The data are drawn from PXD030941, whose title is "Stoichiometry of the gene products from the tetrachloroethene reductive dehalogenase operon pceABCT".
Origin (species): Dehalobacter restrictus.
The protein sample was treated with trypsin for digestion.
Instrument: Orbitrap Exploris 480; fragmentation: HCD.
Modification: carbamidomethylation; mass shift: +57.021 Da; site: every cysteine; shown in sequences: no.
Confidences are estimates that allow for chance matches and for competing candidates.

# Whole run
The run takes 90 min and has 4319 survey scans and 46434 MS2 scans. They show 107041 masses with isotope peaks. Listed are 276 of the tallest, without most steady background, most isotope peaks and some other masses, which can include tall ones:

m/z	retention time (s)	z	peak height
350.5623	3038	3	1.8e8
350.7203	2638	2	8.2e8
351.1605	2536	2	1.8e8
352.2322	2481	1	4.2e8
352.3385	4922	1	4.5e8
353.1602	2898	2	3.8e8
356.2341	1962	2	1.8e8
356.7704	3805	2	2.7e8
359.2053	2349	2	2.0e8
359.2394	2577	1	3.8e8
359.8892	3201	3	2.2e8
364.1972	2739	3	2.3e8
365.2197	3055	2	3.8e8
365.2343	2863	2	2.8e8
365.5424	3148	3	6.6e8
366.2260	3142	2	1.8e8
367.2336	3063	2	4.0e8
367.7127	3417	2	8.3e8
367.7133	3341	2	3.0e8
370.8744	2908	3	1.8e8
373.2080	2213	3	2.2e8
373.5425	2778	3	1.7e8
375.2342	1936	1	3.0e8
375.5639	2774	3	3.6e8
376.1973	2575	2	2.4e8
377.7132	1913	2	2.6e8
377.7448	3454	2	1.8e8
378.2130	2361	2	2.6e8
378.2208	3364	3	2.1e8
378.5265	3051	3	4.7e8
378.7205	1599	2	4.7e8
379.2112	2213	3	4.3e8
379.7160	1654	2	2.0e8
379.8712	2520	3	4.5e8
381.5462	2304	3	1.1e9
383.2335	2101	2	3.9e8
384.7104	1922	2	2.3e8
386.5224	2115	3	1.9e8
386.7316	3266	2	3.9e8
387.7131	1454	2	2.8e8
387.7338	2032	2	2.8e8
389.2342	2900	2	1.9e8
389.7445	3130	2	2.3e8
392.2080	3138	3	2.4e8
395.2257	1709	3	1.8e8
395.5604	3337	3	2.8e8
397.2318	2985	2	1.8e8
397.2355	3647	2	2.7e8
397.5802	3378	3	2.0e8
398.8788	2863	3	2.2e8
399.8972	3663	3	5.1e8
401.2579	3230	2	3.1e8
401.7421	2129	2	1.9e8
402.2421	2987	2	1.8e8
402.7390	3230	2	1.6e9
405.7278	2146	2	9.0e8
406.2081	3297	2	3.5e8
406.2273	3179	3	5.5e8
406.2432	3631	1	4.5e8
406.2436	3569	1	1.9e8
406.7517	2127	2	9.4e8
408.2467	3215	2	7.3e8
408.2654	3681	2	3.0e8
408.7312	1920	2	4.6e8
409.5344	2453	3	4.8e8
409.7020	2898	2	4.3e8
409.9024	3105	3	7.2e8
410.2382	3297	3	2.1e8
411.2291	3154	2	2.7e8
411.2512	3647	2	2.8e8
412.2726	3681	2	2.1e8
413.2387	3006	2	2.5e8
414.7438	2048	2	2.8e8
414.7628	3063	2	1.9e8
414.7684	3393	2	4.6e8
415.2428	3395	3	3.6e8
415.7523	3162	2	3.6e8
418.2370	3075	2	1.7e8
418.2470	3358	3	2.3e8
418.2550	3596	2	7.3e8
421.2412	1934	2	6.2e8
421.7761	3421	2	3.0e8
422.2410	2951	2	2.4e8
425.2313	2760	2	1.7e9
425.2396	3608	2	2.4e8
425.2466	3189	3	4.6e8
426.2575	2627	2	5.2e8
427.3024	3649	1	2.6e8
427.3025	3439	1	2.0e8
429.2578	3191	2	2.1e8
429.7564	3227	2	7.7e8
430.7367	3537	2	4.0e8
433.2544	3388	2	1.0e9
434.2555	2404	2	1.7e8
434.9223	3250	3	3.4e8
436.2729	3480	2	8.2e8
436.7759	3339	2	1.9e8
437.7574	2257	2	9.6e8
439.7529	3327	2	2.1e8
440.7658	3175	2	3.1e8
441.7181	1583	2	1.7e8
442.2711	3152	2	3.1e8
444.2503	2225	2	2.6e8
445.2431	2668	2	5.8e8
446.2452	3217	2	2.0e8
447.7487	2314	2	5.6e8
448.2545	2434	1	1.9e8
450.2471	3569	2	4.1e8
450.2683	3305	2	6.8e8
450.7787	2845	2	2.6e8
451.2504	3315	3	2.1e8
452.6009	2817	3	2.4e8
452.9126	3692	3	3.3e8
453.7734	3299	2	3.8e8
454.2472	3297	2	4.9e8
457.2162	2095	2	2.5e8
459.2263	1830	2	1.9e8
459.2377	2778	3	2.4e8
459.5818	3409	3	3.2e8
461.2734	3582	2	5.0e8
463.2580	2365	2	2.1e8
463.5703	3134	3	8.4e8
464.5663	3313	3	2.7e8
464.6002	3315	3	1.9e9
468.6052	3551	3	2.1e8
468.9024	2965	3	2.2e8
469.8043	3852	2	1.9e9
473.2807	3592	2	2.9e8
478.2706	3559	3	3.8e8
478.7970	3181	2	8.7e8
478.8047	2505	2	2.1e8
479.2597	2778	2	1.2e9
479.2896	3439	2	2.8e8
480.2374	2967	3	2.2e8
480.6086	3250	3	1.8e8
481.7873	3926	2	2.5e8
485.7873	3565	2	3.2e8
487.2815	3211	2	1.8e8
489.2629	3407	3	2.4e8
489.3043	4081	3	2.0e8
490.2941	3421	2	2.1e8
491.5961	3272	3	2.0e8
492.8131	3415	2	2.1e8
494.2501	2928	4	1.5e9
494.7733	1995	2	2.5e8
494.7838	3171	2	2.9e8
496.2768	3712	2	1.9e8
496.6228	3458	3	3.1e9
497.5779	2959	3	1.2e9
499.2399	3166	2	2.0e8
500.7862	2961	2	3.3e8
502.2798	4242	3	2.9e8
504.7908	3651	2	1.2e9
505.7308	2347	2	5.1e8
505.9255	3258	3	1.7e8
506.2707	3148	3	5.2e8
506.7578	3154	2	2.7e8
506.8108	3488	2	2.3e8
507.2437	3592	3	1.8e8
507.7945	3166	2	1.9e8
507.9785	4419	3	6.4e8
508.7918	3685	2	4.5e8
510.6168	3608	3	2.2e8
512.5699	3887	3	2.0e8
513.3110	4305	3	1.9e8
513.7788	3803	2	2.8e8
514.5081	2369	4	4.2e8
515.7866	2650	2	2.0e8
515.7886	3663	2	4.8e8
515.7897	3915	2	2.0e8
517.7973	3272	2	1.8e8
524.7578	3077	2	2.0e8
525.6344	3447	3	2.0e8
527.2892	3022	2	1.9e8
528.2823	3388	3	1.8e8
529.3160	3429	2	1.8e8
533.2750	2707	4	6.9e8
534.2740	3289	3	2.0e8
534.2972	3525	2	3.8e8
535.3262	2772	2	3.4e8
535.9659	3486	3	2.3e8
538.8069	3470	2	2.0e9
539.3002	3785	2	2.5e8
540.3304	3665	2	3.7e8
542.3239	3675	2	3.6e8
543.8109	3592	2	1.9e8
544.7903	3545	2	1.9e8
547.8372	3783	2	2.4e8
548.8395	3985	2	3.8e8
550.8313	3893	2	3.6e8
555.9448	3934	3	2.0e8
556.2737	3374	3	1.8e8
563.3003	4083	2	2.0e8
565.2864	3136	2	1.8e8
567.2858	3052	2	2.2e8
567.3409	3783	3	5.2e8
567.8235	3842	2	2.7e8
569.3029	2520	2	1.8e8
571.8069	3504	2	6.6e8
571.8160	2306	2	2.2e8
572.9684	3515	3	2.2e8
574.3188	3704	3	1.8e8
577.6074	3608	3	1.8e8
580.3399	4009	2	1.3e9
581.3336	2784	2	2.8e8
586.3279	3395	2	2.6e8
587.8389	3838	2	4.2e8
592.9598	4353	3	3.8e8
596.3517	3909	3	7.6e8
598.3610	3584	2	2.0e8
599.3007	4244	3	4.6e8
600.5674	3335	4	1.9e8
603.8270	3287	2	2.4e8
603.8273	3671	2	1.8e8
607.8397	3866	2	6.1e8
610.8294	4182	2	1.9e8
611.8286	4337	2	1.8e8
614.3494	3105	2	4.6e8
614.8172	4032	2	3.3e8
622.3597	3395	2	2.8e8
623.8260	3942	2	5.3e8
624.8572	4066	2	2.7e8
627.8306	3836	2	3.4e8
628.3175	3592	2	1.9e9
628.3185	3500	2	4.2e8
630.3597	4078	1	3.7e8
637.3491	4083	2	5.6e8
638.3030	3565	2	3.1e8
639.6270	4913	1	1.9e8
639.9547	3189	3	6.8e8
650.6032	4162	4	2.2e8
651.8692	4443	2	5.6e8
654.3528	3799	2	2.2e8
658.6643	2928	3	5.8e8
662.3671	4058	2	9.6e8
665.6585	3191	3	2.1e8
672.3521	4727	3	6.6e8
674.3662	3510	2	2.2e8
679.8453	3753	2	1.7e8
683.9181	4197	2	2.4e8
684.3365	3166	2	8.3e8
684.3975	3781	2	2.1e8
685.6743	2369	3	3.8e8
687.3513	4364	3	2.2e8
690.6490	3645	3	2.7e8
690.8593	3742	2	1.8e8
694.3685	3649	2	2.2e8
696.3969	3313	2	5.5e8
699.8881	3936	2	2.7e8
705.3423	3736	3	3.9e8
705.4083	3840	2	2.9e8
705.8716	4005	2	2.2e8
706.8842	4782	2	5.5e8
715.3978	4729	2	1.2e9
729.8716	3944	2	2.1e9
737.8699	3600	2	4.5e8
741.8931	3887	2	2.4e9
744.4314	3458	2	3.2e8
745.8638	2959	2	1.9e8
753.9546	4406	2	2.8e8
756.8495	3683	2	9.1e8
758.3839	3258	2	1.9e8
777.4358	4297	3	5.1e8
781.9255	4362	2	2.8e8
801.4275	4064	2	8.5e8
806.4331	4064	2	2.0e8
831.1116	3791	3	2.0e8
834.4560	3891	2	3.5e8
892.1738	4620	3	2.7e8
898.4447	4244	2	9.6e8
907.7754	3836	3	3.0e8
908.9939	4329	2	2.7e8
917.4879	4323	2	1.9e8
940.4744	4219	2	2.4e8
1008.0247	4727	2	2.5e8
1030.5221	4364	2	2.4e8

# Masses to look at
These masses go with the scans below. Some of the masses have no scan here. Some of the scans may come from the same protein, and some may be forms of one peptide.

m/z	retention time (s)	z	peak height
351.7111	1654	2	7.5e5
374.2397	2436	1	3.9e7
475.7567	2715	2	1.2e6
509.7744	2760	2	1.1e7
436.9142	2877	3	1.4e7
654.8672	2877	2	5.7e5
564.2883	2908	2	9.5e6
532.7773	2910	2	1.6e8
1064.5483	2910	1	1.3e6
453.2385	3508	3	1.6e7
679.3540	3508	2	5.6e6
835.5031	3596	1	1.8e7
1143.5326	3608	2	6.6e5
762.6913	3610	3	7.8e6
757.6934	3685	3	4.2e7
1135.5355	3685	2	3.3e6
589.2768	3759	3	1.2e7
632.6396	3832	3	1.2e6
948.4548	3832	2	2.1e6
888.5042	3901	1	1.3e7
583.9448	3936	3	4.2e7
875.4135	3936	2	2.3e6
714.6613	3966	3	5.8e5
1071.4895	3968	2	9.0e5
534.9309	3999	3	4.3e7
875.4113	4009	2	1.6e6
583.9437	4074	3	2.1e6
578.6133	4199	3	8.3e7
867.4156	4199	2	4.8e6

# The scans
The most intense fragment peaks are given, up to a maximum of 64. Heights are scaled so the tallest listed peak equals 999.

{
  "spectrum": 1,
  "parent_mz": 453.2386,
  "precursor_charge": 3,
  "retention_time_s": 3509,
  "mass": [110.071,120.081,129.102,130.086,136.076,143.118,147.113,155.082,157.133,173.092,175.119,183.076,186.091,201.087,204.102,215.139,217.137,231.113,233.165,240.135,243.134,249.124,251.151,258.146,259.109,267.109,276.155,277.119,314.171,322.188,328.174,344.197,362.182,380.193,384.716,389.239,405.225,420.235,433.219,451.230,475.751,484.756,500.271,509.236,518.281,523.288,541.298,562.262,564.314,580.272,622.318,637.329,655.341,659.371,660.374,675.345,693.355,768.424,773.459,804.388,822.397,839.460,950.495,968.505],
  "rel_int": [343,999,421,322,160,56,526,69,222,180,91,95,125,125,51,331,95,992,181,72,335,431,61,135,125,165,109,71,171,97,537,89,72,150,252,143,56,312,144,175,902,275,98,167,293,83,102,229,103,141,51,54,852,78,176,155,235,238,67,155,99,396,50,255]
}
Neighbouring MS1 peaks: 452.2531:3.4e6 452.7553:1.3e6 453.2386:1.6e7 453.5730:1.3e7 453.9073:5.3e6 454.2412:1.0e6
Suggested sequence: EFIEAIHELEK
Confidence: 50%
Competing matches: EFIEALHELEK [50%]
These differ only by I and L, which have the same mass.
Source protein: Transcription termination/antitermination protein NusA (nusA, A0A857DFZ6)
What each peak is (first sequence):
110.071: immonium H
120.081: immonium F
129.102: y1-H2O
130.086: y1-NH3
147.113: y1
173.092: internal-EA-CO
183.076: internal-EA-H2O
201.087: internal-EA
215.139: internal-IE-CO
243.134: internal-IE
249.124: a2
251.151: internal-IH
258.146: y2-H2O
259.109: b2-H2O
267.109: internal-HE
276.155: y2
277.119: b2
314.171: internal-IEA
322.188: internal-AIH
328.174: y5++
362.182: internal-IHE-H2O
380.193: internal-IHE
384.716: y6++
389.239: y3
420.235: y7++
451.230: internal-EAIH
475.751: y8-H2O++
484.756: y8++
500.271: y4-H2O
509.236: internal-HELE
518.281: y4
541.298: y9++
637.329: y5-H2O
655.341: y5
768.424: y6
839.460: y7
950.495: y8-H2O
968.505: y8

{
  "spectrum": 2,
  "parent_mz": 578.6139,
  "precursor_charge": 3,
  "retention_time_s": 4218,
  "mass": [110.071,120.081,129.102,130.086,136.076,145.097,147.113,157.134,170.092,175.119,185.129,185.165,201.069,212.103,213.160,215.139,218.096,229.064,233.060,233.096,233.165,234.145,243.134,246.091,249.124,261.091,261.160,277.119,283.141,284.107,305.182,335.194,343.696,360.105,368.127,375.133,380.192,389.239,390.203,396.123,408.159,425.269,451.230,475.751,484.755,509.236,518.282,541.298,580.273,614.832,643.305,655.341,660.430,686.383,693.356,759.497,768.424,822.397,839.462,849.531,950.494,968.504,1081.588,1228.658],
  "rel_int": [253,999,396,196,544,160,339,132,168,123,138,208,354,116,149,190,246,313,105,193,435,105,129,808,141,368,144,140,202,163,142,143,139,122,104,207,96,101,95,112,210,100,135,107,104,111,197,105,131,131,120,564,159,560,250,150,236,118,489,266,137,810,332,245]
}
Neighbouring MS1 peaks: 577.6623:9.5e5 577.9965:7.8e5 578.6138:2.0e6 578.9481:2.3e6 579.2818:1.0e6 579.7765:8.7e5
Suggested sequence: MNMEFIEAIHELEK
Confidence: 50%
Competing matches: MNMEFIEALHELEK [50%]
These differ only by I and L, which have the same mass.
Source protein: Transcription termination/antitermination protein NusA (nusA, A0A857DFZ6)
What each peak is (first sequence):
110.071: immonium H
120.081: immonium F
129.102: y1-H2O
130.086: y1-NH3
147.113: y1
157.134: internal-AI-CO
185.129: internal-AI
215.139: internal-IE-CO
218.096: a2
229.064: b2-NH3
233.096: internal-ME-CO
233.165: internal-FI-CO
243.134: internal-IE
246.091: b2
249.124: internal-EF-CO
261.091: internal-ME
261.160: internal-FI
277.119: internal-EF
360.105: b3-NH3
375.133: internal-NME
380.192: internal-IHE
389.239: y3
390.203: internal-EFI
408.159: internal-MEF
451.230: internal-EAIH
475.751: y8-H2O++
484.755: y8++
509.236: internal-HELE
518.282: y4
541.298: y9++
614.832: y10++
655.341: y5
768.424: y6
839.462: y7
950.494: y8-H2O
968.504: y8
1081.588: y9
1228.658: y10

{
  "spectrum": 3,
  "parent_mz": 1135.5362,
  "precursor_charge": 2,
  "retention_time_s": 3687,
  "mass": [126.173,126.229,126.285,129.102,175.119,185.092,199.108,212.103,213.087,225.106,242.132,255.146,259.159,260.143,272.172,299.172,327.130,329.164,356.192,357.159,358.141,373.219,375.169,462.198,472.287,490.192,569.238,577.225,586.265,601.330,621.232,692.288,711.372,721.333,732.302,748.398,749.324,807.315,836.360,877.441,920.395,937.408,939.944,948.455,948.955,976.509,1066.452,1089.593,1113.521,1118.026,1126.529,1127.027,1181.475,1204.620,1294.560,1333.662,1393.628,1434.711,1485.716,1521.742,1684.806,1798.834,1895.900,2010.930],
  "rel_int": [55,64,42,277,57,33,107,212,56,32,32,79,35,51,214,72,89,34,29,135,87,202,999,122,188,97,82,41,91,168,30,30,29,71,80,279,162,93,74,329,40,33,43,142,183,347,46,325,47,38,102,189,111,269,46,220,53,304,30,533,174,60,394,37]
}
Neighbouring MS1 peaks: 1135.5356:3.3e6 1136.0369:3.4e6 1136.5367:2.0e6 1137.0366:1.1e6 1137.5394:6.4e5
Suggested sequence: KMDPNYSTEDIVEFEVTPR
Confidence: 99%
Source protein: Transcription termination/antitermination protein NusA (nusA, A0A857DFZ6)
What each peak is:
175.119: y1
185.092: internal-DP-CO
199.108: internal-TP
212.103: internal-PN
213.087: internal-DP
242.132: b2-H2O
255.146: y2-NH3
260.143: b2
272.172: y2
327.130: internal-DPN
356.192: y3-NH3
357.159: b3-H2O
358.141: b3-NH3
373.219: y3
375.169: b3
462.198: internal-PNYS
472.287: y4
490.192: internal-DPNY
569.238: b5-NH3
586.265: b5
601.330: y5
692.288: internal-PNYSTE
721.333: a6
732.302: b6-NH3
748.398: y6
749.324: b6
836.360: b7
877.441: y7
937.408: b8
939.944: y16-NH3++
948.455: y16++
948.955: y16++ iso1
976.509: y8
1066.452: b9
1089.593: y9
1126.529: p-H2O++
1127.027: p-NH3++
1181.475: b10
1204.620: y10
1294.560: b11
1333.662: y11
1393.628: b12
1434.711: y12
1521.742: y13
1684.806: y14
1798.834: y15
1895.900: y16
2010.930: y17

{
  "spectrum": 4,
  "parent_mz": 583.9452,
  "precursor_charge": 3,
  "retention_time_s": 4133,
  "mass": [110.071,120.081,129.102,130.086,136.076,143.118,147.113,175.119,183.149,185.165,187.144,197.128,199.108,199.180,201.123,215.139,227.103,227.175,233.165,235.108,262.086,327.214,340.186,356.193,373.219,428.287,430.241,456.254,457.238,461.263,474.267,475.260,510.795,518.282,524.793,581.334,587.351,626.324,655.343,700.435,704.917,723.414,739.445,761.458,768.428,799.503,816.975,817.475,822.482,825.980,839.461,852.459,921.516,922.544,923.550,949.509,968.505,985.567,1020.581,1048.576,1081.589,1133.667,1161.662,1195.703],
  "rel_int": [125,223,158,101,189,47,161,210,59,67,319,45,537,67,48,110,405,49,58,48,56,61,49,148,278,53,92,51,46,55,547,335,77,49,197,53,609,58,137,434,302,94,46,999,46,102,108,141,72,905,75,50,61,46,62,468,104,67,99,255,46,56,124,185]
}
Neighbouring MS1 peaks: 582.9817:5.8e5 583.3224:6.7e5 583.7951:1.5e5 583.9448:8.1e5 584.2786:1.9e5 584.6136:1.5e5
Suggested sequence: M[+15.9949]NMEFIEAIHELEK
Confidence: 35%
Competing matches: M[+15.9949]NMEFIEALHELEK [35%]; MNM[+15.9949]EFIEAIHELEK [20%]
Source protein: Transcription termination/antitermination protein NusA (nusA, A0A857DFZ6)
What each peak is (first sequence):
110.071: immonium H
120.081: immonium F
129.102: y1-H2O
130.086: y1-NH3
147.113: y1
262.086: b2
518.282: y4
655.343: y5
768.428: y6
839.461: y7
968.505: y8
1081.589: y9

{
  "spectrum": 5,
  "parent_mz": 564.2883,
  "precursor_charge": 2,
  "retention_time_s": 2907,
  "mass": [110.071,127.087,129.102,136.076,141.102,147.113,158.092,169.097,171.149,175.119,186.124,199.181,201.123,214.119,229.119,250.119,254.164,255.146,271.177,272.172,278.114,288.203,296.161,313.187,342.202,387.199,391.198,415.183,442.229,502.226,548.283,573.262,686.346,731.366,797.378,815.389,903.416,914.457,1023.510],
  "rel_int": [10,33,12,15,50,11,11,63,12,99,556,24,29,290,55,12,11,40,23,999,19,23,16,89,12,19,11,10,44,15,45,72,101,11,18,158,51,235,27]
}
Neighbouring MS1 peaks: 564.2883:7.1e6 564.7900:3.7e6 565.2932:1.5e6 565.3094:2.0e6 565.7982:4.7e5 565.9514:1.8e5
Suggested sequence: NVVEIADDPR
Confidence: 99%
Source protein: Transcription termination/antitermination protein NusA (nusA, A0A857DFZ6)
What each peak is:
158.092: y1-NH3
175.119: y1
186.124: a2
201.123: internal-VE-CO
214.119: b2
229.119: internal-VE
255.146: y2-NH3
272.172: y2
296.161: b3-NH3
313.187: b3
342.202: internal-VEI
387.199: y3
415.183: internal-IADD
442.229: b4
502.226: y4
573.262: y5
686.346: y6
797.378: y7-H2O
815.389: y7
914.457: y8

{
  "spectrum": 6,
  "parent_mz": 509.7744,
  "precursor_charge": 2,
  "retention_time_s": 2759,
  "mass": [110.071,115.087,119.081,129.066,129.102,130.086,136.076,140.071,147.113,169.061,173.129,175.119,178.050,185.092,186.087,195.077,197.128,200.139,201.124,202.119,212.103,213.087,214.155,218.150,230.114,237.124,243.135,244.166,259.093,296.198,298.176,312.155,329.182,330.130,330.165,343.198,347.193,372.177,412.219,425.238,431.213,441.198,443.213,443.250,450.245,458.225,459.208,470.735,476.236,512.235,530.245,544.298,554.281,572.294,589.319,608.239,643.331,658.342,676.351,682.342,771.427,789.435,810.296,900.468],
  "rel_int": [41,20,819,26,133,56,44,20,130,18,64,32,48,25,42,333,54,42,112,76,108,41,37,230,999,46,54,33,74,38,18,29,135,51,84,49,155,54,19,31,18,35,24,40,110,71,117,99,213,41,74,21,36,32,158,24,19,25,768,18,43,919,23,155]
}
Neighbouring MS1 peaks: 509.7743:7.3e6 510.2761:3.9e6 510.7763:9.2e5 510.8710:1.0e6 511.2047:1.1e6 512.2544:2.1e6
Suggested sequence: TQISLEEAK
Confidence: 99%
Source protein: Transcription termination/antitermination protein NusA (nusA, A0A857DFZ6)
What each peak is:
129.102: y1-H2O
130.086: y1-NH3
147.113: y1
200.139: y2-H2O
201.124: y2-NH3
202.119: a2
212.103: b2-H2O
213.087: b2-NH3
218.150: y2
230.114: b2
243.135: internal-LE
259.093: internal-EE
329.182: y3-H2O
330.130: internal-EEA
330.165: y3-NH3
343.198: b3
347.193: y3
372.177: internal-LEE
412.219: b4-H2O
443.213: internal-LEEA
443.250: internal-ISLE
450.245: y8-H2O++
458.225: y4-H2O
459.208: y4-NH3
476.236: y4
572.294: y5-NH3
589.319: y5
658.342: y6-H2O
676.351: y6
771.427: y7-H2O
789.435: y7
900.468: y8-NH3

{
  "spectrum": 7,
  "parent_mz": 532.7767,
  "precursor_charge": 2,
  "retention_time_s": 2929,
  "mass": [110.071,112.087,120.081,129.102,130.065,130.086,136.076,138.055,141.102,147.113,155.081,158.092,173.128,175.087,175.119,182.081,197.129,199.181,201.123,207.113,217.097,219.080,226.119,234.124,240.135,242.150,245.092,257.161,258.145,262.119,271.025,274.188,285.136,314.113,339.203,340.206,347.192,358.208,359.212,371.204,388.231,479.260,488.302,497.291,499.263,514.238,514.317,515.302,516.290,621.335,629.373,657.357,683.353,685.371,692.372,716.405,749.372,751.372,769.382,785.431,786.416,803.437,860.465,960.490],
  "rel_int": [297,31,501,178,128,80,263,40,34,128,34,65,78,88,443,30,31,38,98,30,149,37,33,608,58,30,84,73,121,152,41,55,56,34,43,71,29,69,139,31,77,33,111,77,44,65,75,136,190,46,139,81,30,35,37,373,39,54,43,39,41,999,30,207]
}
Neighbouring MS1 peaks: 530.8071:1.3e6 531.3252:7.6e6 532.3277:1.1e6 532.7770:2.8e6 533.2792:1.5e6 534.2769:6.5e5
Suggested sequence: NFSSLQNVR
Confidence: 99%
Source protein: Transcription termination/antitermination protein NusA (nusA, A0A857DFZ6)
What each peak is:
112.087: immonium R-NH3
120.081: immonium F
158.092: y1-NH3
173.128: internal-SL-CO
175.119: y1
201.123: internal-SL
234.124: a2
242.150: internal-LQ
245.092: b2-NH3
257.161: y2-NH3
262.119: b2
274.188: y2
371.204: y3-NH3
388.231: y3
499.263: y4-NH3
516.290: y4
629.373: y5
716.405: y6
785.431: y7-H2O
786.416: y7-NH3
803.437: y7

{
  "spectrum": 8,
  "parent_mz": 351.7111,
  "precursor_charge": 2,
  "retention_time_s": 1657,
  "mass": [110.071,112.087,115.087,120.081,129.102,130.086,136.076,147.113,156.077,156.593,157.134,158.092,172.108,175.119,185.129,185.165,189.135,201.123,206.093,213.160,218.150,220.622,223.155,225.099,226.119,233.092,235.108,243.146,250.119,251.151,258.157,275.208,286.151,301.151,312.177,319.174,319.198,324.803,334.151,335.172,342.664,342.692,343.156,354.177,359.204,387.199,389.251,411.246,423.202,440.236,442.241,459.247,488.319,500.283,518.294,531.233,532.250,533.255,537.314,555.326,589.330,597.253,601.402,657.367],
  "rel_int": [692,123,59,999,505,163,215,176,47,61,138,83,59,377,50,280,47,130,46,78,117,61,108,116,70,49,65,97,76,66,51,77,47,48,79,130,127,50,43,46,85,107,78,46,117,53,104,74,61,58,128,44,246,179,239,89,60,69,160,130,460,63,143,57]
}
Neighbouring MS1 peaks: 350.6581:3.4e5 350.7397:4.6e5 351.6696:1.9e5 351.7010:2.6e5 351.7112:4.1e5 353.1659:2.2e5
Suggested sequence: IAAQTAK
Confidence: 95%
Source protein: Transcription termination/antitermination protein NusA (nusA, A0A857DFZ6)
What each peak is:
129.102: y1-H2O
130.086: y1-NH3
147.113: y1
157.134: a2
185.129: b2
201.123: y2-NH3
218.150: y2
301.151: internal-AQT
319.198: y3
500.283: y5-H2O
518.294: y5
589.330: y6

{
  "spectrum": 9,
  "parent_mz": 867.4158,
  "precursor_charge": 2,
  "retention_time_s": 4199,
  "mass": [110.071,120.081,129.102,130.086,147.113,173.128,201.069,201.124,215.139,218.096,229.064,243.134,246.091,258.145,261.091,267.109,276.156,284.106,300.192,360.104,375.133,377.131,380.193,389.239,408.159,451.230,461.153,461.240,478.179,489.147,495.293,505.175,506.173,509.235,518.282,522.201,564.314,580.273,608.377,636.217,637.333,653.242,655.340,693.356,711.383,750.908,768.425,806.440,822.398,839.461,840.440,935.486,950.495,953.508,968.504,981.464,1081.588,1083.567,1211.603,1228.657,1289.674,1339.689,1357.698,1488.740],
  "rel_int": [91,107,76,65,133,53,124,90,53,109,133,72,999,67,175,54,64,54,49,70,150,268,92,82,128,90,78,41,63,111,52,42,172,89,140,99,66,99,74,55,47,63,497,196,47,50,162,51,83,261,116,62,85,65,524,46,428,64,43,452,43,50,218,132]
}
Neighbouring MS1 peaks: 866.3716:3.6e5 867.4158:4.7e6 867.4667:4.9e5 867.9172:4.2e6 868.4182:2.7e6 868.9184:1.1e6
Suggested sequence: MNMEFIEAIHELEK
Confidence: 50%
Competing matches: MNMEFIEALHELEK [50%]
These differ only by I and L, which have the same mass.
Source protein: Transcription termination/antitermination protein NusA (nusA, A0A857DFZ6)
What each peak is (first sequence):
110.071: immonium H
120.081: immonium F
129.102: y1-H2O
130.086: y1-NH3
147.113: y1
215.139: internal-IE-CO
218.096: a2
229.064: b2-NH3
243.134: internal-IE
246.091: b2
258.145: y2-H2O
261.091: internal-ME
267.109: internal-HE
276.156: y2
360.104: b3-NH3
375.133: internal-NME
377.131: b3
380.193: internal-IHE
389.239: y3
408.159: internal-MEF
451.230: internal-EAIH
461.240: internal-FIEA
478.179: a4
489.147: b4-NH3
506.173: b4
509.235: internal-HELE
518.282: y4
522.201: internal-NMEF
636.217: b5-NH3
637.333: y5-H2O
653.242: b5
655.340: y5
768.425: y6
839.461: y7
950.495: y8-H2O
968.504: y8
1081.588: y9
1228.657: y10
1339.689: y11-H2O
1357.698: y11
1488.740: y12

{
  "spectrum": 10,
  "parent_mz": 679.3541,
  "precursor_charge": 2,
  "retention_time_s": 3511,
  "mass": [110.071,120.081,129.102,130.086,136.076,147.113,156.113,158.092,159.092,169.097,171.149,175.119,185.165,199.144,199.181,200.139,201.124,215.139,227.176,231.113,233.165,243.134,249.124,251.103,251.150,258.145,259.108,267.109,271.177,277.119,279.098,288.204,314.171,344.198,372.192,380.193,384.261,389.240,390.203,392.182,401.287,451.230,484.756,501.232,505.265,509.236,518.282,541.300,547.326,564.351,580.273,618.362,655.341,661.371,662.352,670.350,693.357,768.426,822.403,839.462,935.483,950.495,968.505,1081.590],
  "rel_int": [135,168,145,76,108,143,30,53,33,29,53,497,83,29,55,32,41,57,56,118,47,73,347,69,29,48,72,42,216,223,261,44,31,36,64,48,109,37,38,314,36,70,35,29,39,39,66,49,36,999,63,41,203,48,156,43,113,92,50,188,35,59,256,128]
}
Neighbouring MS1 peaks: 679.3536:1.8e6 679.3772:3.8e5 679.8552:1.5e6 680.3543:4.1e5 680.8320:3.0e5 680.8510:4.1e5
Suggested sequence: EFIEAIHELEK
Confidence: 50%
Competing matches: EFIEALHELEK [50%]
These differ only by I and L, which have the same mass.
Source protein: Transcription termination/antitermination protein NusA (nusA, A0A857DFZ6)
What each peak is (first sequence):
110.071: immonium H
120.081: immonium F
129.102: y1-H2O
130.086: y1-NH3
147.113: y1
249.124: a2
258.145: y2-H2O
259.108: b2-H2O
277.119: b2
314.171: internal-IEA
372.192: b3-H2O
380.193: internal-IHE
389.240: y3
390.203: b3
451.230: internal-EAIH
484.756: y8++
501.232: b4-H2O
509.236: internal-HELE
518.282: y4
541.300: y9++
655.341: y5
670.350: p-H2O++
768.426: y6
839.462: y7
950.495: y8-H2O
968.505: y8
1081.590: y9

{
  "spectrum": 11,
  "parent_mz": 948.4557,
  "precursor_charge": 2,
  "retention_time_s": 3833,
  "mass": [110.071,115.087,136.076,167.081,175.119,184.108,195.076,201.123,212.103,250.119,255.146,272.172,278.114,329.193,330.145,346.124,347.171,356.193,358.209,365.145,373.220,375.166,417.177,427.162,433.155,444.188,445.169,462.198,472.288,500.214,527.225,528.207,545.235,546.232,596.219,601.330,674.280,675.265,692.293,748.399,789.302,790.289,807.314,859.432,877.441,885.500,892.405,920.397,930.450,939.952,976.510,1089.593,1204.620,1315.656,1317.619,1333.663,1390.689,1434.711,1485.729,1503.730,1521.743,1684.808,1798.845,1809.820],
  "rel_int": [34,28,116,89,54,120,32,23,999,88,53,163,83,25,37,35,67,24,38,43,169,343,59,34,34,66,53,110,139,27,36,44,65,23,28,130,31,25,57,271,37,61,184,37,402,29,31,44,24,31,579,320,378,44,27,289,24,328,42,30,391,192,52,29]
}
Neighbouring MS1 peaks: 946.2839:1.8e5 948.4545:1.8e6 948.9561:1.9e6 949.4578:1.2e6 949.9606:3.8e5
Against scan 3, the neutral mass is about 374.16 Da lighter. Recurring here: scan 3's y8, y9, y10, y11, y12, y13, y14 and y15. Shifted by that mass: that scan's b5 to 212.103 (b2 here), b6 to 375.166 (b3 here), b7 to 462.198 (b4 here), b9 to 692.293 (b6 here), b10 to 807.314 (b7 here).
Suggested sequence: PNYSTEDIVEFEVTPR
Confidence: 99%
Source protein: Transcription termination/antitermination protein NusA (nusA, A0A857DFZ6)
What each peak is:
136.076: immonium Y
175.119: y1
184.108: a2
195.076: b2-NH3
201.123: internal-VT
212.103: b2
250.119: internal-NY-CO
255.146: y2-NH3
272.172: y2
278.114: internal-NY
346.124: internal-TED
347.171: a3
356.193: y3-NH3
365.145: internal-NYS
373.220: y3
375.166: b3
433.155: internal-STED
444.188: b4-H2O
445.169: b4-NH3
462.198: b4
472.288: y4
545.235: b5-H2O
601.330: y5
674.280: b6-H2O
675.265: b6-NH3
692.293: b6
748.399: y6
789.302: b7-H2O
790.289: b7-NH3
807.314: b7
859.432: y7-H2O
877.441: y7
892.405: a8
920.397: b8
976.510: y8
1089.593: y9
1204.620: y10
1315.656: y11-H2O
1333.663: y11
1434.711: y12
1503.730: y13-H2O
1521.743: y13
1684.808: y14
1798.845: y15

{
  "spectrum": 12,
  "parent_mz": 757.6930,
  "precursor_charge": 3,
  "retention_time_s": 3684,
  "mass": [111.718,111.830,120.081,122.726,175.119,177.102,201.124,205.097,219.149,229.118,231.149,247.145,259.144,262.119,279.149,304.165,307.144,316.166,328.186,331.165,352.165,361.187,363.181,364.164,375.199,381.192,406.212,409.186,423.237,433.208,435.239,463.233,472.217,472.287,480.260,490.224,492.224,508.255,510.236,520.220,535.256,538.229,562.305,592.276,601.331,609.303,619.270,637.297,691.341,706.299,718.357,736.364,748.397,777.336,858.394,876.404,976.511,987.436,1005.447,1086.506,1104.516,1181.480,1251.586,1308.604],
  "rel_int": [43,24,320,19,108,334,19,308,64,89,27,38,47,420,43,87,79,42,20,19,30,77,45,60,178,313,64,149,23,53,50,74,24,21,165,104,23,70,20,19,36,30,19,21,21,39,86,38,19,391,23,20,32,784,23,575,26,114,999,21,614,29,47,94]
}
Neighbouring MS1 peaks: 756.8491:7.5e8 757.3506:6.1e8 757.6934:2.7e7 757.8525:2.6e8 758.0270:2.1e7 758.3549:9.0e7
Suggested sequence: KMDPNYSTEDIVEFEVTPR isolated at M+1
Confidence: 50%
Source protein: Transcription termination/antitermination protein NusA (nusA, A0A857DFZ6), if the peptide is right
What each peak is:
120.081: immonium F
175.119: y1
472.217: b4
472.287: y4
601.331: y5
748.397: y6
976.511: y8
1181.480: b10

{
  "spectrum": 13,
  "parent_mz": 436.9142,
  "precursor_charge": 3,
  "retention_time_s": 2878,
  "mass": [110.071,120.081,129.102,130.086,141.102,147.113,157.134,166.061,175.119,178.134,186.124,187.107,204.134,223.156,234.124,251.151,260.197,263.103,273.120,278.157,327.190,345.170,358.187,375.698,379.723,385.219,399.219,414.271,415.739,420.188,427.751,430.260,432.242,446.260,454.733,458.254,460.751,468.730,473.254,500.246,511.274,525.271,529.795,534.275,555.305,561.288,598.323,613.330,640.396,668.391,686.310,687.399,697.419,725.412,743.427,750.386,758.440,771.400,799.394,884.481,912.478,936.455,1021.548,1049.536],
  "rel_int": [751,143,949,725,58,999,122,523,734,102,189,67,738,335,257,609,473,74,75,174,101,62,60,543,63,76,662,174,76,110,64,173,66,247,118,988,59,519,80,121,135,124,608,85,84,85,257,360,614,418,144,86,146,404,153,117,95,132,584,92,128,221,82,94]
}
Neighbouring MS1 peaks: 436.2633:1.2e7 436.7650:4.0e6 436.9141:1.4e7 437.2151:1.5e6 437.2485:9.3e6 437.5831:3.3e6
Suggested sequence: IHIDRLN[+0.9840]GEIK
Confidence: 98%
Source protein: Transcription termination/antitermination protein NusA (nusA, A0A857DFZ6)
What each peak is:
110.071: immonium H
129.102: y1-H2O
130.086: y1-NH3
147.113: y1
223.156: a2
251.151: b2
260.197: y2
385.219: internal-IDR
399.219: y10+++
415.739: y7++
432.242: b7++
446.260: y4
460.751: b8++
473.254: y8++
500.246: internal-DRLN[+0.9840]
525.271: b9++
529.795: y9++
561.288: y5
598.323: y10++
1021.548: a9
1049.536: b9

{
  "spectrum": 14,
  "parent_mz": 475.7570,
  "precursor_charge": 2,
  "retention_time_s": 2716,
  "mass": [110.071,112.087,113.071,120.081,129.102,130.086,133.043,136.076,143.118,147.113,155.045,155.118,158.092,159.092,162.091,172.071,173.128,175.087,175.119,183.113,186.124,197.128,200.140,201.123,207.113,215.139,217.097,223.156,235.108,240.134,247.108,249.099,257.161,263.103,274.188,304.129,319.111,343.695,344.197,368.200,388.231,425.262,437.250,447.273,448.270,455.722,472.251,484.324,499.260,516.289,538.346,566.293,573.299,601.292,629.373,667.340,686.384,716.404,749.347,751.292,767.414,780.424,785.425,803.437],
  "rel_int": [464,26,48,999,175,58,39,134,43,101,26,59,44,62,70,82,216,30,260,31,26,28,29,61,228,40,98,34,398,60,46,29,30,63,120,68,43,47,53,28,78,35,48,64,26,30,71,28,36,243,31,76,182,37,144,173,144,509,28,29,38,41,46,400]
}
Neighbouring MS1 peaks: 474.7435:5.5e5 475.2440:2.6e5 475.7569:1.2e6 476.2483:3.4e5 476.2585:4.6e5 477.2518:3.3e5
Against scan 7, the neutral mass is about 114.04 Da lighter. Shared peaks include scan 7's y1, y2, y3, y4, y5, y6 and y7.
Suggested sequence: FSSLQNVR
Confidence: 99%
Source protein: Transcription termination/antitermination protein NusA (nusA, A0A857DFZ6)
What each peak is:
112.087: immonium R-NH3
120.081: immonium F
158.092: y1-NH3
173.128: internal-SL-CO
175.119: y1
183.113: internal-SL-H2O
201.123: internal-SL
207.113: a2
217.097: b2-H2O
235.108: b2
257.161: y2-NH3
274.188: y2
304.129: b3-H2O
388.231: y3
499.260: y4-NH3
516.289: y4
629.373: y5
716.404: y6
785.425: y7-H2O
803.437: y7

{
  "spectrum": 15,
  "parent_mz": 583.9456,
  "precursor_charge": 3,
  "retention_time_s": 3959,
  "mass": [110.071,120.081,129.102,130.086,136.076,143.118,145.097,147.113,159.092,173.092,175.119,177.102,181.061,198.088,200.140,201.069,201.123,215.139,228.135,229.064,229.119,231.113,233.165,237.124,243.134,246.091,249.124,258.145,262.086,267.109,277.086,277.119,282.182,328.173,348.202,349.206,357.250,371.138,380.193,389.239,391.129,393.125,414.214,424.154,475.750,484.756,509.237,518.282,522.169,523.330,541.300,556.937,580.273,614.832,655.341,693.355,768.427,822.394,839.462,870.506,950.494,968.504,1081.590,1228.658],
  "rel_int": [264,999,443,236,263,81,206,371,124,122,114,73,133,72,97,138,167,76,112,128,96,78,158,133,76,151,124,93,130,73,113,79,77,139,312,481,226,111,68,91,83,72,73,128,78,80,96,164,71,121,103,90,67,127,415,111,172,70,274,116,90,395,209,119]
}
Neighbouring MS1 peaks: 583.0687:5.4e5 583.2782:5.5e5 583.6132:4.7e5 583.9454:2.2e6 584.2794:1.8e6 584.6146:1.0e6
Suggested sequence: MNM[+15.9949]EFIEAIHELEK
Confidence: 45%
Competing matches: MNM[+15.9949]EFIEALHELEK [45%]
These differ only by I and L, which have the same mass.
Source protein: Transcription termination/antitermination protein NusA (nusA, A0A857DFZ6)
What each peak is (first sequence):
110.071: immonium H
120.081: immonium F
129.102: y1-H2O
130.086: y1-NH3
147.113: y1
215.139: internal-IE-CO
229.064: b2-NH3
243.134: internal-IE
246.091: b2
249.124: internal-EF-CO
258.145: y2-H2O
262.086: internal-NM[+15.9949]
267.109: internal-HE
277.086: internal-M[+15.9949]E
277.119: internal-EF
328.173: y5++
380.193: internal-IHE
389.239: y3
391.129: internal-NM[+15.9949]E
393.125: b3
424.154: internal-M[+15.9949]EF
475.750: y8-H2O++
484.756: y8++
509.237: internal-HELE
518.282: y4
522.169: b4
541.300: y9++
614.832: y10++
655.341: y5
768.427: y6
839.462: y7
950.494: y8-H2O
968.504: y8
1081.590: y9
1228.658: y10

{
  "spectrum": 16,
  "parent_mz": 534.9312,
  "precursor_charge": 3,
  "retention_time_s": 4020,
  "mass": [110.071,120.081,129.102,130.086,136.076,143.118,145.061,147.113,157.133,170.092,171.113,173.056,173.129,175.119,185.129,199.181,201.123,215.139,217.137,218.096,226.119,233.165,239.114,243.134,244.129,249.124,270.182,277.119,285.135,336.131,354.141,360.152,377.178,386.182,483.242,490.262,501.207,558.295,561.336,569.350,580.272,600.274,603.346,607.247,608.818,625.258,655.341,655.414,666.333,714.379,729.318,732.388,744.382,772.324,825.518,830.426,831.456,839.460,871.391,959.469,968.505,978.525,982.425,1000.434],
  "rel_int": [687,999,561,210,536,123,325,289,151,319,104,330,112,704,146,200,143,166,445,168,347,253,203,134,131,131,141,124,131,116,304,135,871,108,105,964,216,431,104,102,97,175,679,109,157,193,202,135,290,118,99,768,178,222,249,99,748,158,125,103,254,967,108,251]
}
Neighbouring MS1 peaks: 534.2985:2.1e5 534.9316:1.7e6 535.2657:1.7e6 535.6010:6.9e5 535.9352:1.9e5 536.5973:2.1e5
Suggested sequence: NMEFIEAIHELEK
Confidence: 35%
Competing matches: NMEFIEALHELEK [35%]
These differ only by I and L, which have the same mass.
Source protein: Transcription termination/antitermination protein NusA (nusA, A0A857DFZ6), if the peptide is right
What each peak is (first sequence):
110.071: immonium H
120.081: immonium F
129.102: y1-H2O
130.086: y1-NH3
147.113: y1
218.096: a2
655.341: y5
839.460: y7
968.505: y8

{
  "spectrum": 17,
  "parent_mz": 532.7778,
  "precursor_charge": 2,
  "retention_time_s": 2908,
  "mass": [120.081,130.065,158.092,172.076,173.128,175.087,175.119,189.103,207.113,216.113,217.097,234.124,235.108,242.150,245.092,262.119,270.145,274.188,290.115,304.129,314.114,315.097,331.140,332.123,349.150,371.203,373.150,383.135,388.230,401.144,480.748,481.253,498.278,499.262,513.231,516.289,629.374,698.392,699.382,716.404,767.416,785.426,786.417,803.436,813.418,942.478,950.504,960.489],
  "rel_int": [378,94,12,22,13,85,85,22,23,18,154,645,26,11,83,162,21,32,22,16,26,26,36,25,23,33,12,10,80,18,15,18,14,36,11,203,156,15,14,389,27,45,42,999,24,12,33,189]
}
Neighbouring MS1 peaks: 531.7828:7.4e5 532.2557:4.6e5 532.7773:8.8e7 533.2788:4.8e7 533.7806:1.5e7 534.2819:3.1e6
The same precursor as scan 7 and at about the same time. Shared peaks include scan 7's b2, y1, y2, y3, y4, y5, y6 and y7.
Suggested sequence: NFSSLQNVR
Confidence: 99%
Source protein: Transcription termination/antitermination protein NusA (nusA, A0A857DFZ6)
What each peak is:
120.081: immonium F
158.092: y1-NH3
175.119: y1
207.113: internal-FS-CO
217.097: internal-FS-H2O
234.124: a2
235.108: internal-FS
242.150: internal-LQ
245.092: b2-NH3
262.119: b2
274.188: y2
331.140: b3-H2O
332.123: b3-NH3
349.150: b3
371.203: y3-NH3
388.230: y3
498.278: y4-H2O
499.262: y4-NH3
516.289: y4
629.374: y5
698.392: y6-H2O
699.382: y6-NH3
716.404: y6
785.426: y7-H2O
786.417: y7-NH3
803.436: y7
950.504: y8

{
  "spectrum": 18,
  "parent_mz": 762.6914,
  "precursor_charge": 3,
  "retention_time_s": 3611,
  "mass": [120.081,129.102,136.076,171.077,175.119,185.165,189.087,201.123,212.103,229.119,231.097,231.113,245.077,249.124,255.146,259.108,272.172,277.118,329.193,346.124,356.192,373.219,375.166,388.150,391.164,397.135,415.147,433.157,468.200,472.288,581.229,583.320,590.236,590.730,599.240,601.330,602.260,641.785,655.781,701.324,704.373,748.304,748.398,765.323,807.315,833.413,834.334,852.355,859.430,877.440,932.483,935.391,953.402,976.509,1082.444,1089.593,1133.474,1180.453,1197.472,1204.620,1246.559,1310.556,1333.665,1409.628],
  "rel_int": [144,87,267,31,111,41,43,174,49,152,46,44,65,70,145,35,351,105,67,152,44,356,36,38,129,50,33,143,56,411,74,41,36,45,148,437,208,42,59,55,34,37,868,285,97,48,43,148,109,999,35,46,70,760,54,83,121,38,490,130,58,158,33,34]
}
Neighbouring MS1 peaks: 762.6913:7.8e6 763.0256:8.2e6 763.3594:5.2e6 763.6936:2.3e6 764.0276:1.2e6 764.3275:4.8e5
Against scan 3, the neutral mass is about 15.99 Da heavier. The peaks in common include that scan's y4, y5, y6, y7, y8, y9, y10 and y11. Moved by the same mass: that scan's b3 to 391.164, b5 to 602.260, b6 to 765.323, b7 to 852.355, b8 to 953.402.
Suggested sequence: KM[+15.9949]DPNYSTEDIVEFEVTPR
Confidence: 99%
Source protein: Transcription termination/antitermination protein NusA (nusA, A0A857DFZ6)
What each peak is:
120.081: immonium F
136.076: immonium Y
171.077: internal-ST-H2O
175.119: y1
189.087: internal-ST
201.123: internal-VT
212.103: internal-PN
229.119: internal-DI
231.097: internal-TE
245.077: internal-ED
249.124: internal-EF-CO
255.146: y2-NH3
259.108: b2-NH3
272.172: y2
277.118: internal-EF
346.124: internal-TED
356.192: y3-NH3
373.219: y3
375.166: internal-PNY
391.164: b3
433.157: internal-STED
468.200: b8-H2O++
472.288: y4
583.320: y5-H2O
590.236: b10-H2O++
590.730: b10-NH3++
599.240: b10++
601.330: y5
602.260: b5
655.781: b11++
701.324: b6-CH4SO
748.304: b6-NH3
748.398: y6
765.323: b6
852.355: b7
859.430: y7-H2O
877.440: y7
935.391: b8-H2O
953.402: b8
976.509: y8
1082.444: b9
1089.593: y9
1133.474: b10-CH4SO
1180.453: b10-NH3
1197.472: b10
1204.620: y10
1246.559: b11-CH4SO
1310.556: b11
1333.665: y11
1409.628: b12

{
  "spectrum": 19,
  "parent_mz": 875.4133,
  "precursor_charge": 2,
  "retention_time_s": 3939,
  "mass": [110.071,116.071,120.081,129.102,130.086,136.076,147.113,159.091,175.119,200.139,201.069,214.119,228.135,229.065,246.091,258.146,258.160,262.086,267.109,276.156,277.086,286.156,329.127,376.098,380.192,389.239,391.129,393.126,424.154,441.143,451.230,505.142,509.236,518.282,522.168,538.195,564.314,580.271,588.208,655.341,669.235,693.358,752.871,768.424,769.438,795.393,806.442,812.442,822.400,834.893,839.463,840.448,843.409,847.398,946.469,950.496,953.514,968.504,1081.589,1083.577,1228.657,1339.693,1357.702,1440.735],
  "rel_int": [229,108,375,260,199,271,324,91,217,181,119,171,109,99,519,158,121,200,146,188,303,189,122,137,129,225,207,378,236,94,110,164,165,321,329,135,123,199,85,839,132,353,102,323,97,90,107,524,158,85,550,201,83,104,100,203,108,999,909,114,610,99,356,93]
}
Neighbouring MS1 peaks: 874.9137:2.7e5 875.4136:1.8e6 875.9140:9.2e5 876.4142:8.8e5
Suggested sequence: MNM[+15.9949]EFIEAIHELEK
Confidence: 50%
Competing matches: MNM[+15.9949]EFIEALHELEK [50%]
These differ only by I and L, which have the same mass.
Source protein: Transcription termination/antitermination protein NusA (nusA, A0A857DFZ6)
What each peak is (first sequence):
110.071: immonium H
120.081: immonium F
129.102: y1-H2O
130.086: y1-NH3
147.113: y1
229.065: b2-NH3
246.091: b2
258.146: y2-H2O
262.086: internal-NM[+15.9949]
267.109: internal-HE
276.156: y2
277.086: internal-M[+15.9949]E
329.127: b3-CH4SO
376.098: b3-NH3
380.192: internal-IHE
389.239: y3
391.129: internal-NM[+15.9949]E
393.126: b3
424.154: internal-M[+15.9949]EF
451.230: internal-EAIH
505.142: b4-NH3
509.236: internal-HELE
518.282: y4
522.168: b4
538.195: internal-NM[+15.9949]EF
655.341: y5
669.235: b5
752.871: y12++
768.424: y6
839.463: y7
843.409: p-CH4SO++
950.496: y8-H2O
968.504: y8
1081.589: y9
1228.657: y10
1339.693: y11-H2O
1357.702: y11
1440.735: y12-CH4SO

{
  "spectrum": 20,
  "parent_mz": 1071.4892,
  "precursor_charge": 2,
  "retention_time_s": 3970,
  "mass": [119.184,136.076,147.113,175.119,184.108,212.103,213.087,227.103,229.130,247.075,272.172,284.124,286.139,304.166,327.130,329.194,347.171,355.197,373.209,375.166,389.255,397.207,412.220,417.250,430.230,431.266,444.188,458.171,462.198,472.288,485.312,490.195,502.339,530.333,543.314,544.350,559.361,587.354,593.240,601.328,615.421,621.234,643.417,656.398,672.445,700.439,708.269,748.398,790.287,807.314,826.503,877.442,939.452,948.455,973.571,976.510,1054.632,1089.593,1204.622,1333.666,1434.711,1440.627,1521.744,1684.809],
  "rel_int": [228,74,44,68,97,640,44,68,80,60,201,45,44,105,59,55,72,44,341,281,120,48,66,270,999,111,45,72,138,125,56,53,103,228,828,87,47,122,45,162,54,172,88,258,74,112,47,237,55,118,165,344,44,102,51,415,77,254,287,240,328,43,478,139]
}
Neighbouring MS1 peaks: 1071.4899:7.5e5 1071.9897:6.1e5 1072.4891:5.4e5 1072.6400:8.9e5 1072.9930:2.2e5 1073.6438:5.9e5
Relative to scan 3, the neutral mass is about 128.09 Da lighter. Shared peaks include that scan's y8, y9, y10, y11, y12, y13, y14 and y16++. Moved by the same mass: scan 3's b3 to 247.075 (b2 here), b5 to 458.171 (b4 here), b6 to 621.234 (b5 here), b7 to 708.269 (b6 here).
Suggested sequence: MDPNYSTEDIVEFEVTPR
Confidence: 99%
Source protein: Transcription termination/antitermination protein NusA (nusA, A0A857DFZ6)
What each peak is:
136.076: immonium Y
175.119: y1
247.075: b2
272.172: y2
327.130: internal-DPN
375.166: internal-PNY
458.171: b4
462.198: internal-PNYS
472.288: y4
490.195: internal-DPNY
593.240: a5
601.328: y5
621.234: b5
708.269: b6
748.398: y6
877.442: y7
939.452: y16-H2O++
948.455: y16++
976.510: y8
1089.593: y9
1204.622: y10
1333.666: y11
1434.711: y12
1521.744: y13
1684.809: y14

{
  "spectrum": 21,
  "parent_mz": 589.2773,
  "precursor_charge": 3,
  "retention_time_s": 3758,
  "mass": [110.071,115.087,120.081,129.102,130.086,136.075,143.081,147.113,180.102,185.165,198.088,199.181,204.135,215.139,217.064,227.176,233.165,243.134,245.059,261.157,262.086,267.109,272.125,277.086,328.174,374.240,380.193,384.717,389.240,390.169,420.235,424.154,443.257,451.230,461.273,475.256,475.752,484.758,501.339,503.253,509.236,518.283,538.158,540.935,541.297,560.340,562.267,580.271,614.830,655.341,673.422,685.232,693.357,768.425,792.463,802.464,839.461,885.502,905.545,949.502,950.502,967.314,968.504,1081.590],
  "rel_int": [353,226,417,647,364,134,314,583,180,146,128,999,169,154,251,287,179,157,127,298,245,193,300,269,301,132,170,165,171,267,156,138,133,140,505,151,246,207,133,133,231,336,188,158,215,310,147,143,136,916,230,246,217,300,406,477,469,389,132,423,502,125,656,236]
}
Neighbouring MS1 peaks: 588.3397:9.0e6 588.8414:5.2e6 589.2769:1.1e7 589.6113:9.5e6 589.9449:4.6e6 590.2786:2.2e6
Suggested sequence: M[+15.9949]NM[+15.9949]EFIEAIHELEK
Confidence: 50%
Competing matches: M[+15.9949]NM[+15.9949]EFIEALHELEK [50%]
These differ only by I and L, which have the same mass.
Source protein: Transcription termination/antitermination protein NusA (nusA, A0A857DFZ6)
What each peak is (first sequence):
110.071: immonium H
120.081: immonium F
129.102: y1-H2O
130.086: y1-NH3
147.113: y1
198.088: b2-CH4SO
215.139: internal-IE-CO
243.134: internal-IE
245.059: b2-NH3
262.086: b2
267.109: internal-HE
277.086: internal-M[+15.9949]E
328.174: y5++
380.193: internal-IHE
384.717: y6++
389.240: y3
420.235: y7++
424.154: internal-M[+15.9949]EF
451.230: internal-EAIH
475.752: y8-H2O++
484.758: y8++
509.236: internal-HELE
518.283: y4
538.158: b4
541.297: y9++
614.830: y10++
655.341: y5
685.232: b5
768.425: y6
839.461: y7
950.502: y8-H2O
968.504: y8
1081.590: y9
Probably mixed in: LLM[+15.9949]ELVSLNK, charge 2, m/z 588.34; its peaks: b2 227.176, y2 261.157, y3 374.240, y4 461.273, b4 503.253, y5 560.340, y6 673.422, y7 802.464, y8 949.502

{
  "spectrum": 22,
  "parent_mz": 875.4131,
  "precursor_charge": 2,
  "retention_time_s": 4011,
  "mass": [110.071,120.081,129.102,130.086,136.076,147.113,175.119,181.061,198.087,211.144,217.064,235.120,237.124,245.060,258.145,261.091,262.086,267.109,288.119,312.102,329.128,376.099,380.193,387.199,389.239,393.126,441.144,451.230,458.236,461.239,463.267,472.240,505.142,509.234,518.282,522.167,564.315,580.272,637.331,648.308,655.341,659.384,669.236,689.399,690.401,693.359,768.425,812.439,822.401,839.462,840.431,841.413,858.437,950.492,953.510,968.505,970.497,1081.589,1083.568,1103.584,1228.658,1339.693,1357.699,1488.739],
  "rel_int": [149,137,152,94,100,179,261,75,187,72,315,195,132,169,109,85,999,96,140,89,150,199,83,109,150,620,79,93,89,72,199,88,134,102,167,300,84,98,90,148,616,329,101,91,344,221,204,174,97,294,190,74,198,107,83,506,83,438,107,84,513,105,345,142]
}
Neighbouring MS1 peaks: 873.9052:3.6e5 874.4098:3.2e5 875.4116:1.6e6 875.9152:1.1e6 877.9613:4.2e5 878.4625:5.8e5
Suggested sequence: M[+15.9949]NMEFIEAIHELEK
Confidence: 50%
Competing matches: M[+15.9949]NMEFIEALHELEK [50%]
These differ only by I and L, which have the same mass.
Source protein: Transcription termination/antitermination protein NusA (nusA, A0A857DFZ6)
What each peak is (first sequence):
110.071: immonium H
120.081: immonium F
129.102: y1-H2O
130.086: y1-NH3
147.113: y1
198.087: b2-CH4SO
245.060: b2-NH3
258.145: y2-H2O
261.091: internal-ME
262.086: b2
267.109: internal-HE
329.128: b3-CH4SO
376.099: b3-NH3
380.193: internal-IHE
389.239: y3
393.126: b3
451.230: internal-EAIH
461.239: internal-FIEA
505.142: b4-NH3
509.234: internal-HELE
518.282: y4
522.167: b4
637.331: y5-H2O
655.341: y5
669.236: b5
768.425: y6
839.462: y7
950.492: y8-H2O
968.505: y8
1081.589: y9
1228.658: y10
1339.693: y11-H2O
1357.699: y11
1488.739: y12

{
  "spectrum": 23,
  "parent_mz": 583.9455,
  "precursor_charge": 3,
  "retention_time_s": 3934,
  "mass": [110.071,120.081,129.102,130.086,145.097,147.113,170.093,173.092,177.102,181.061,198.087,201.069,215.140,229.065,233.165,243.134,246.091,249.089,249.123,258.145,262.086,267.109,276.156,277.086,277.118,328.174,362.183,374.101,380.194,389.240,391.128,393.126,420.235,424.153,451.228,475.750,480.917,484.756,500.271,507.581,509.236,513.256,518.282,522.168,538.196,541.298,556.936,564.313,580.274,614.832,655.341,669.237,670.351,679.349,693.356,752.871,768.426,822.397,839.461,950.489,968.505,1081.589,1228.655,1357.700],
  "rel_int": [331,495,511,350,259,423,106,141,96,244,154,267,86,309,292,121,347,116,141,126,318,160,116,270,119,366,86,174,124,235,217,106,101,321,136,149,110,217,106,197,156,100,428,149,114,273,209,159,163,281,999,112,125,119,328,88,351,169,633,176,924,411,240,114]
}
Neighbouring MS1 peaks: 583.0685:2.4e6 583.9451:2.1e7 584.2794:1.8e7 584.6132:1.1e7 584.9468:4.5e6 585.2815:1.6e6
Suggested sequence: MNM[+15.9949]EFIEAIHELEK
Confidence: 50%
Competing matches: MNM[+15.9949]EFIEALHELEK [50%]
These differ only by I and L, which have the same mass.
Source protein: Transcription termination/antitermination protein NusA (nusA, A0A857DFZ6)
What each peak is (first sequence):
110.071: immonium H
120.081: immonium F
129.102: y1-H2O
130.086: y1-NH3
147.113: y1
215.140: internal-IE-CO
229.065: b2-NH3
243.134: internal-IE
246.091: b2
249.089: internal-M[+15.9949]E-CO
249.123: internal-EF-CO
258.145: y2-H2O
262.086: internal-NM[+15.9949]
267.109: internal-HE
276.156: y2
277.086: internal-M[+15.9949]E
277.118: internal-EF
328.174: y5++
362.183: internal-IHE-H2O
380.194: internal-IHE
389.240: y3
391.128: internal-NM[+15.9949]E
393.126: b3
420.235: y7++
424.153: internal-M[+15.9949]EF
451.228: internal-EAIH
475.750: y8-H2O++
484.756: y8++
500.271: y4-H2O
509.236: internal-HELE
518.282: y4
522.168: b4
538.196: internal-NM[+15.9949]EF
541.298: y9++
614.832: y10++
655.341: y5
669.237: b5
670.351: y11-H2O++
679.349: y11++
752.871: y12++
768.426: y6
839.461: y7
950.489: y8-H2O
968.505: y8
1081.589: y9
1228.655: y10
1357.700: y11

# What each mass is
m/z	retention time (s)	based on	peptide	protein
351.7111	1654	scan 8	IAAQTAK	nusA
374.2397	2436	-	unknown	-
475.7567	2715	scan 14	FSSLQNVR	nusA
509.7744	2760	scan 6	TQISLEEAK	nusA
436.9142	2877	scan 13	IHIDRLN[+0.9840]GEIK	nusA
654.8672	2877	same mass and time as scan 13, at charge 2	IHIDRLN[+0.9840]GEIK	nusA
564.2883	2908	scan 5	NVVEIADDPR	nusA
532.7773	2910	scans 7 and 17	NFSSLQNVR	nusA
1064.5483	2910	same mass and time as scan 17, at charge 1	NFSSLQNVR	nusA
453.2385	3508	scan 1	EFIEAIHELEK (I or L uncertain)	nusA
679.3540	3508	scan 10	EFIEAIHELEK (I or L uncertain)	nusA
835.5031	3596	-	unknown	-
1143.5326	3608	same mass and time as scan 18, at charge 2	KM[+15.9949]DPNYSTEDIVEFEVTPR	nusA
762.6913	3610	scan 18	KM[+15.9949]DPNYSTEDIVEFEVTPR	nusA
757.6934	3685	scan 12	KMDPNYSTEDIVEFEVTPR isolated at M+1 (only a guess)	nusA, if the peptide is right
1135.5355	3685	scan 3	KMDPNYSTEDIVEFEVTPR	nusA
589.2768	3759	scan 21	M[+15.9949]NM[+15.9949]EFIEAIHELEK (I or L uncertain)	nusA
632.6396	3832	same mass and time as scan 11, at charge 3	PNYSTEDIVEFEVTPR	nusA
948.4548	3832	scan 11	PNYSTEDIVEFEVTPR	nusA
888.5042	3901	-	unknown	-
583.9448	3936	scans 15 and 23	MNM[+15.9949]EFIEAIHELEK (I or L uncertain)	nusA
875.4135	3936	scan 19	MNM[+15.9949]EFIEAIHELEK (I or L uncertain)	nusA
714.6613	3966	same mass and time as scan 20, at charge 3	MDPNYSTEDIVEFEVTPR	nusA
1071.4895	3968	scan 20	MDPNYSTEDIVEFEVTPR	nusA
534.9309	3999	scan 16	NMEFIEAIHELEK (only a guess)	nusA, if the peptide is right
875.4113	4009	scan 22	M[+15.9949]NMEFIEAIHELEK (I or L uncertain)	nusA
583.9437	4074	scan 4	M[+15.9949]NMEFIEAIHELEK (site uncertain)	nusA
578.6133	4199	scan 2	MNMEFIEAIHELEK (I or L uncertain)	nusA
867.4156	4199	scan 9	MNMEFIEAIHELEK (I or L uncertain)	nusA

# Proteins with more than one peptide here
- Scans 1, 2, 3, 4, 5, 6, 7, 8, 9, 10, 11, 13, 14, 15, 17, 18, 19, 20, 21, 22 and 23: 11 peptides of Transcription termination/antitermination protein NusA (nusA, A0A857DFZ6). These scans cover residues 1-14, 38-57, 63-100 and 105-111 of its 490 residues. Scans 12 and 16 may belong here too.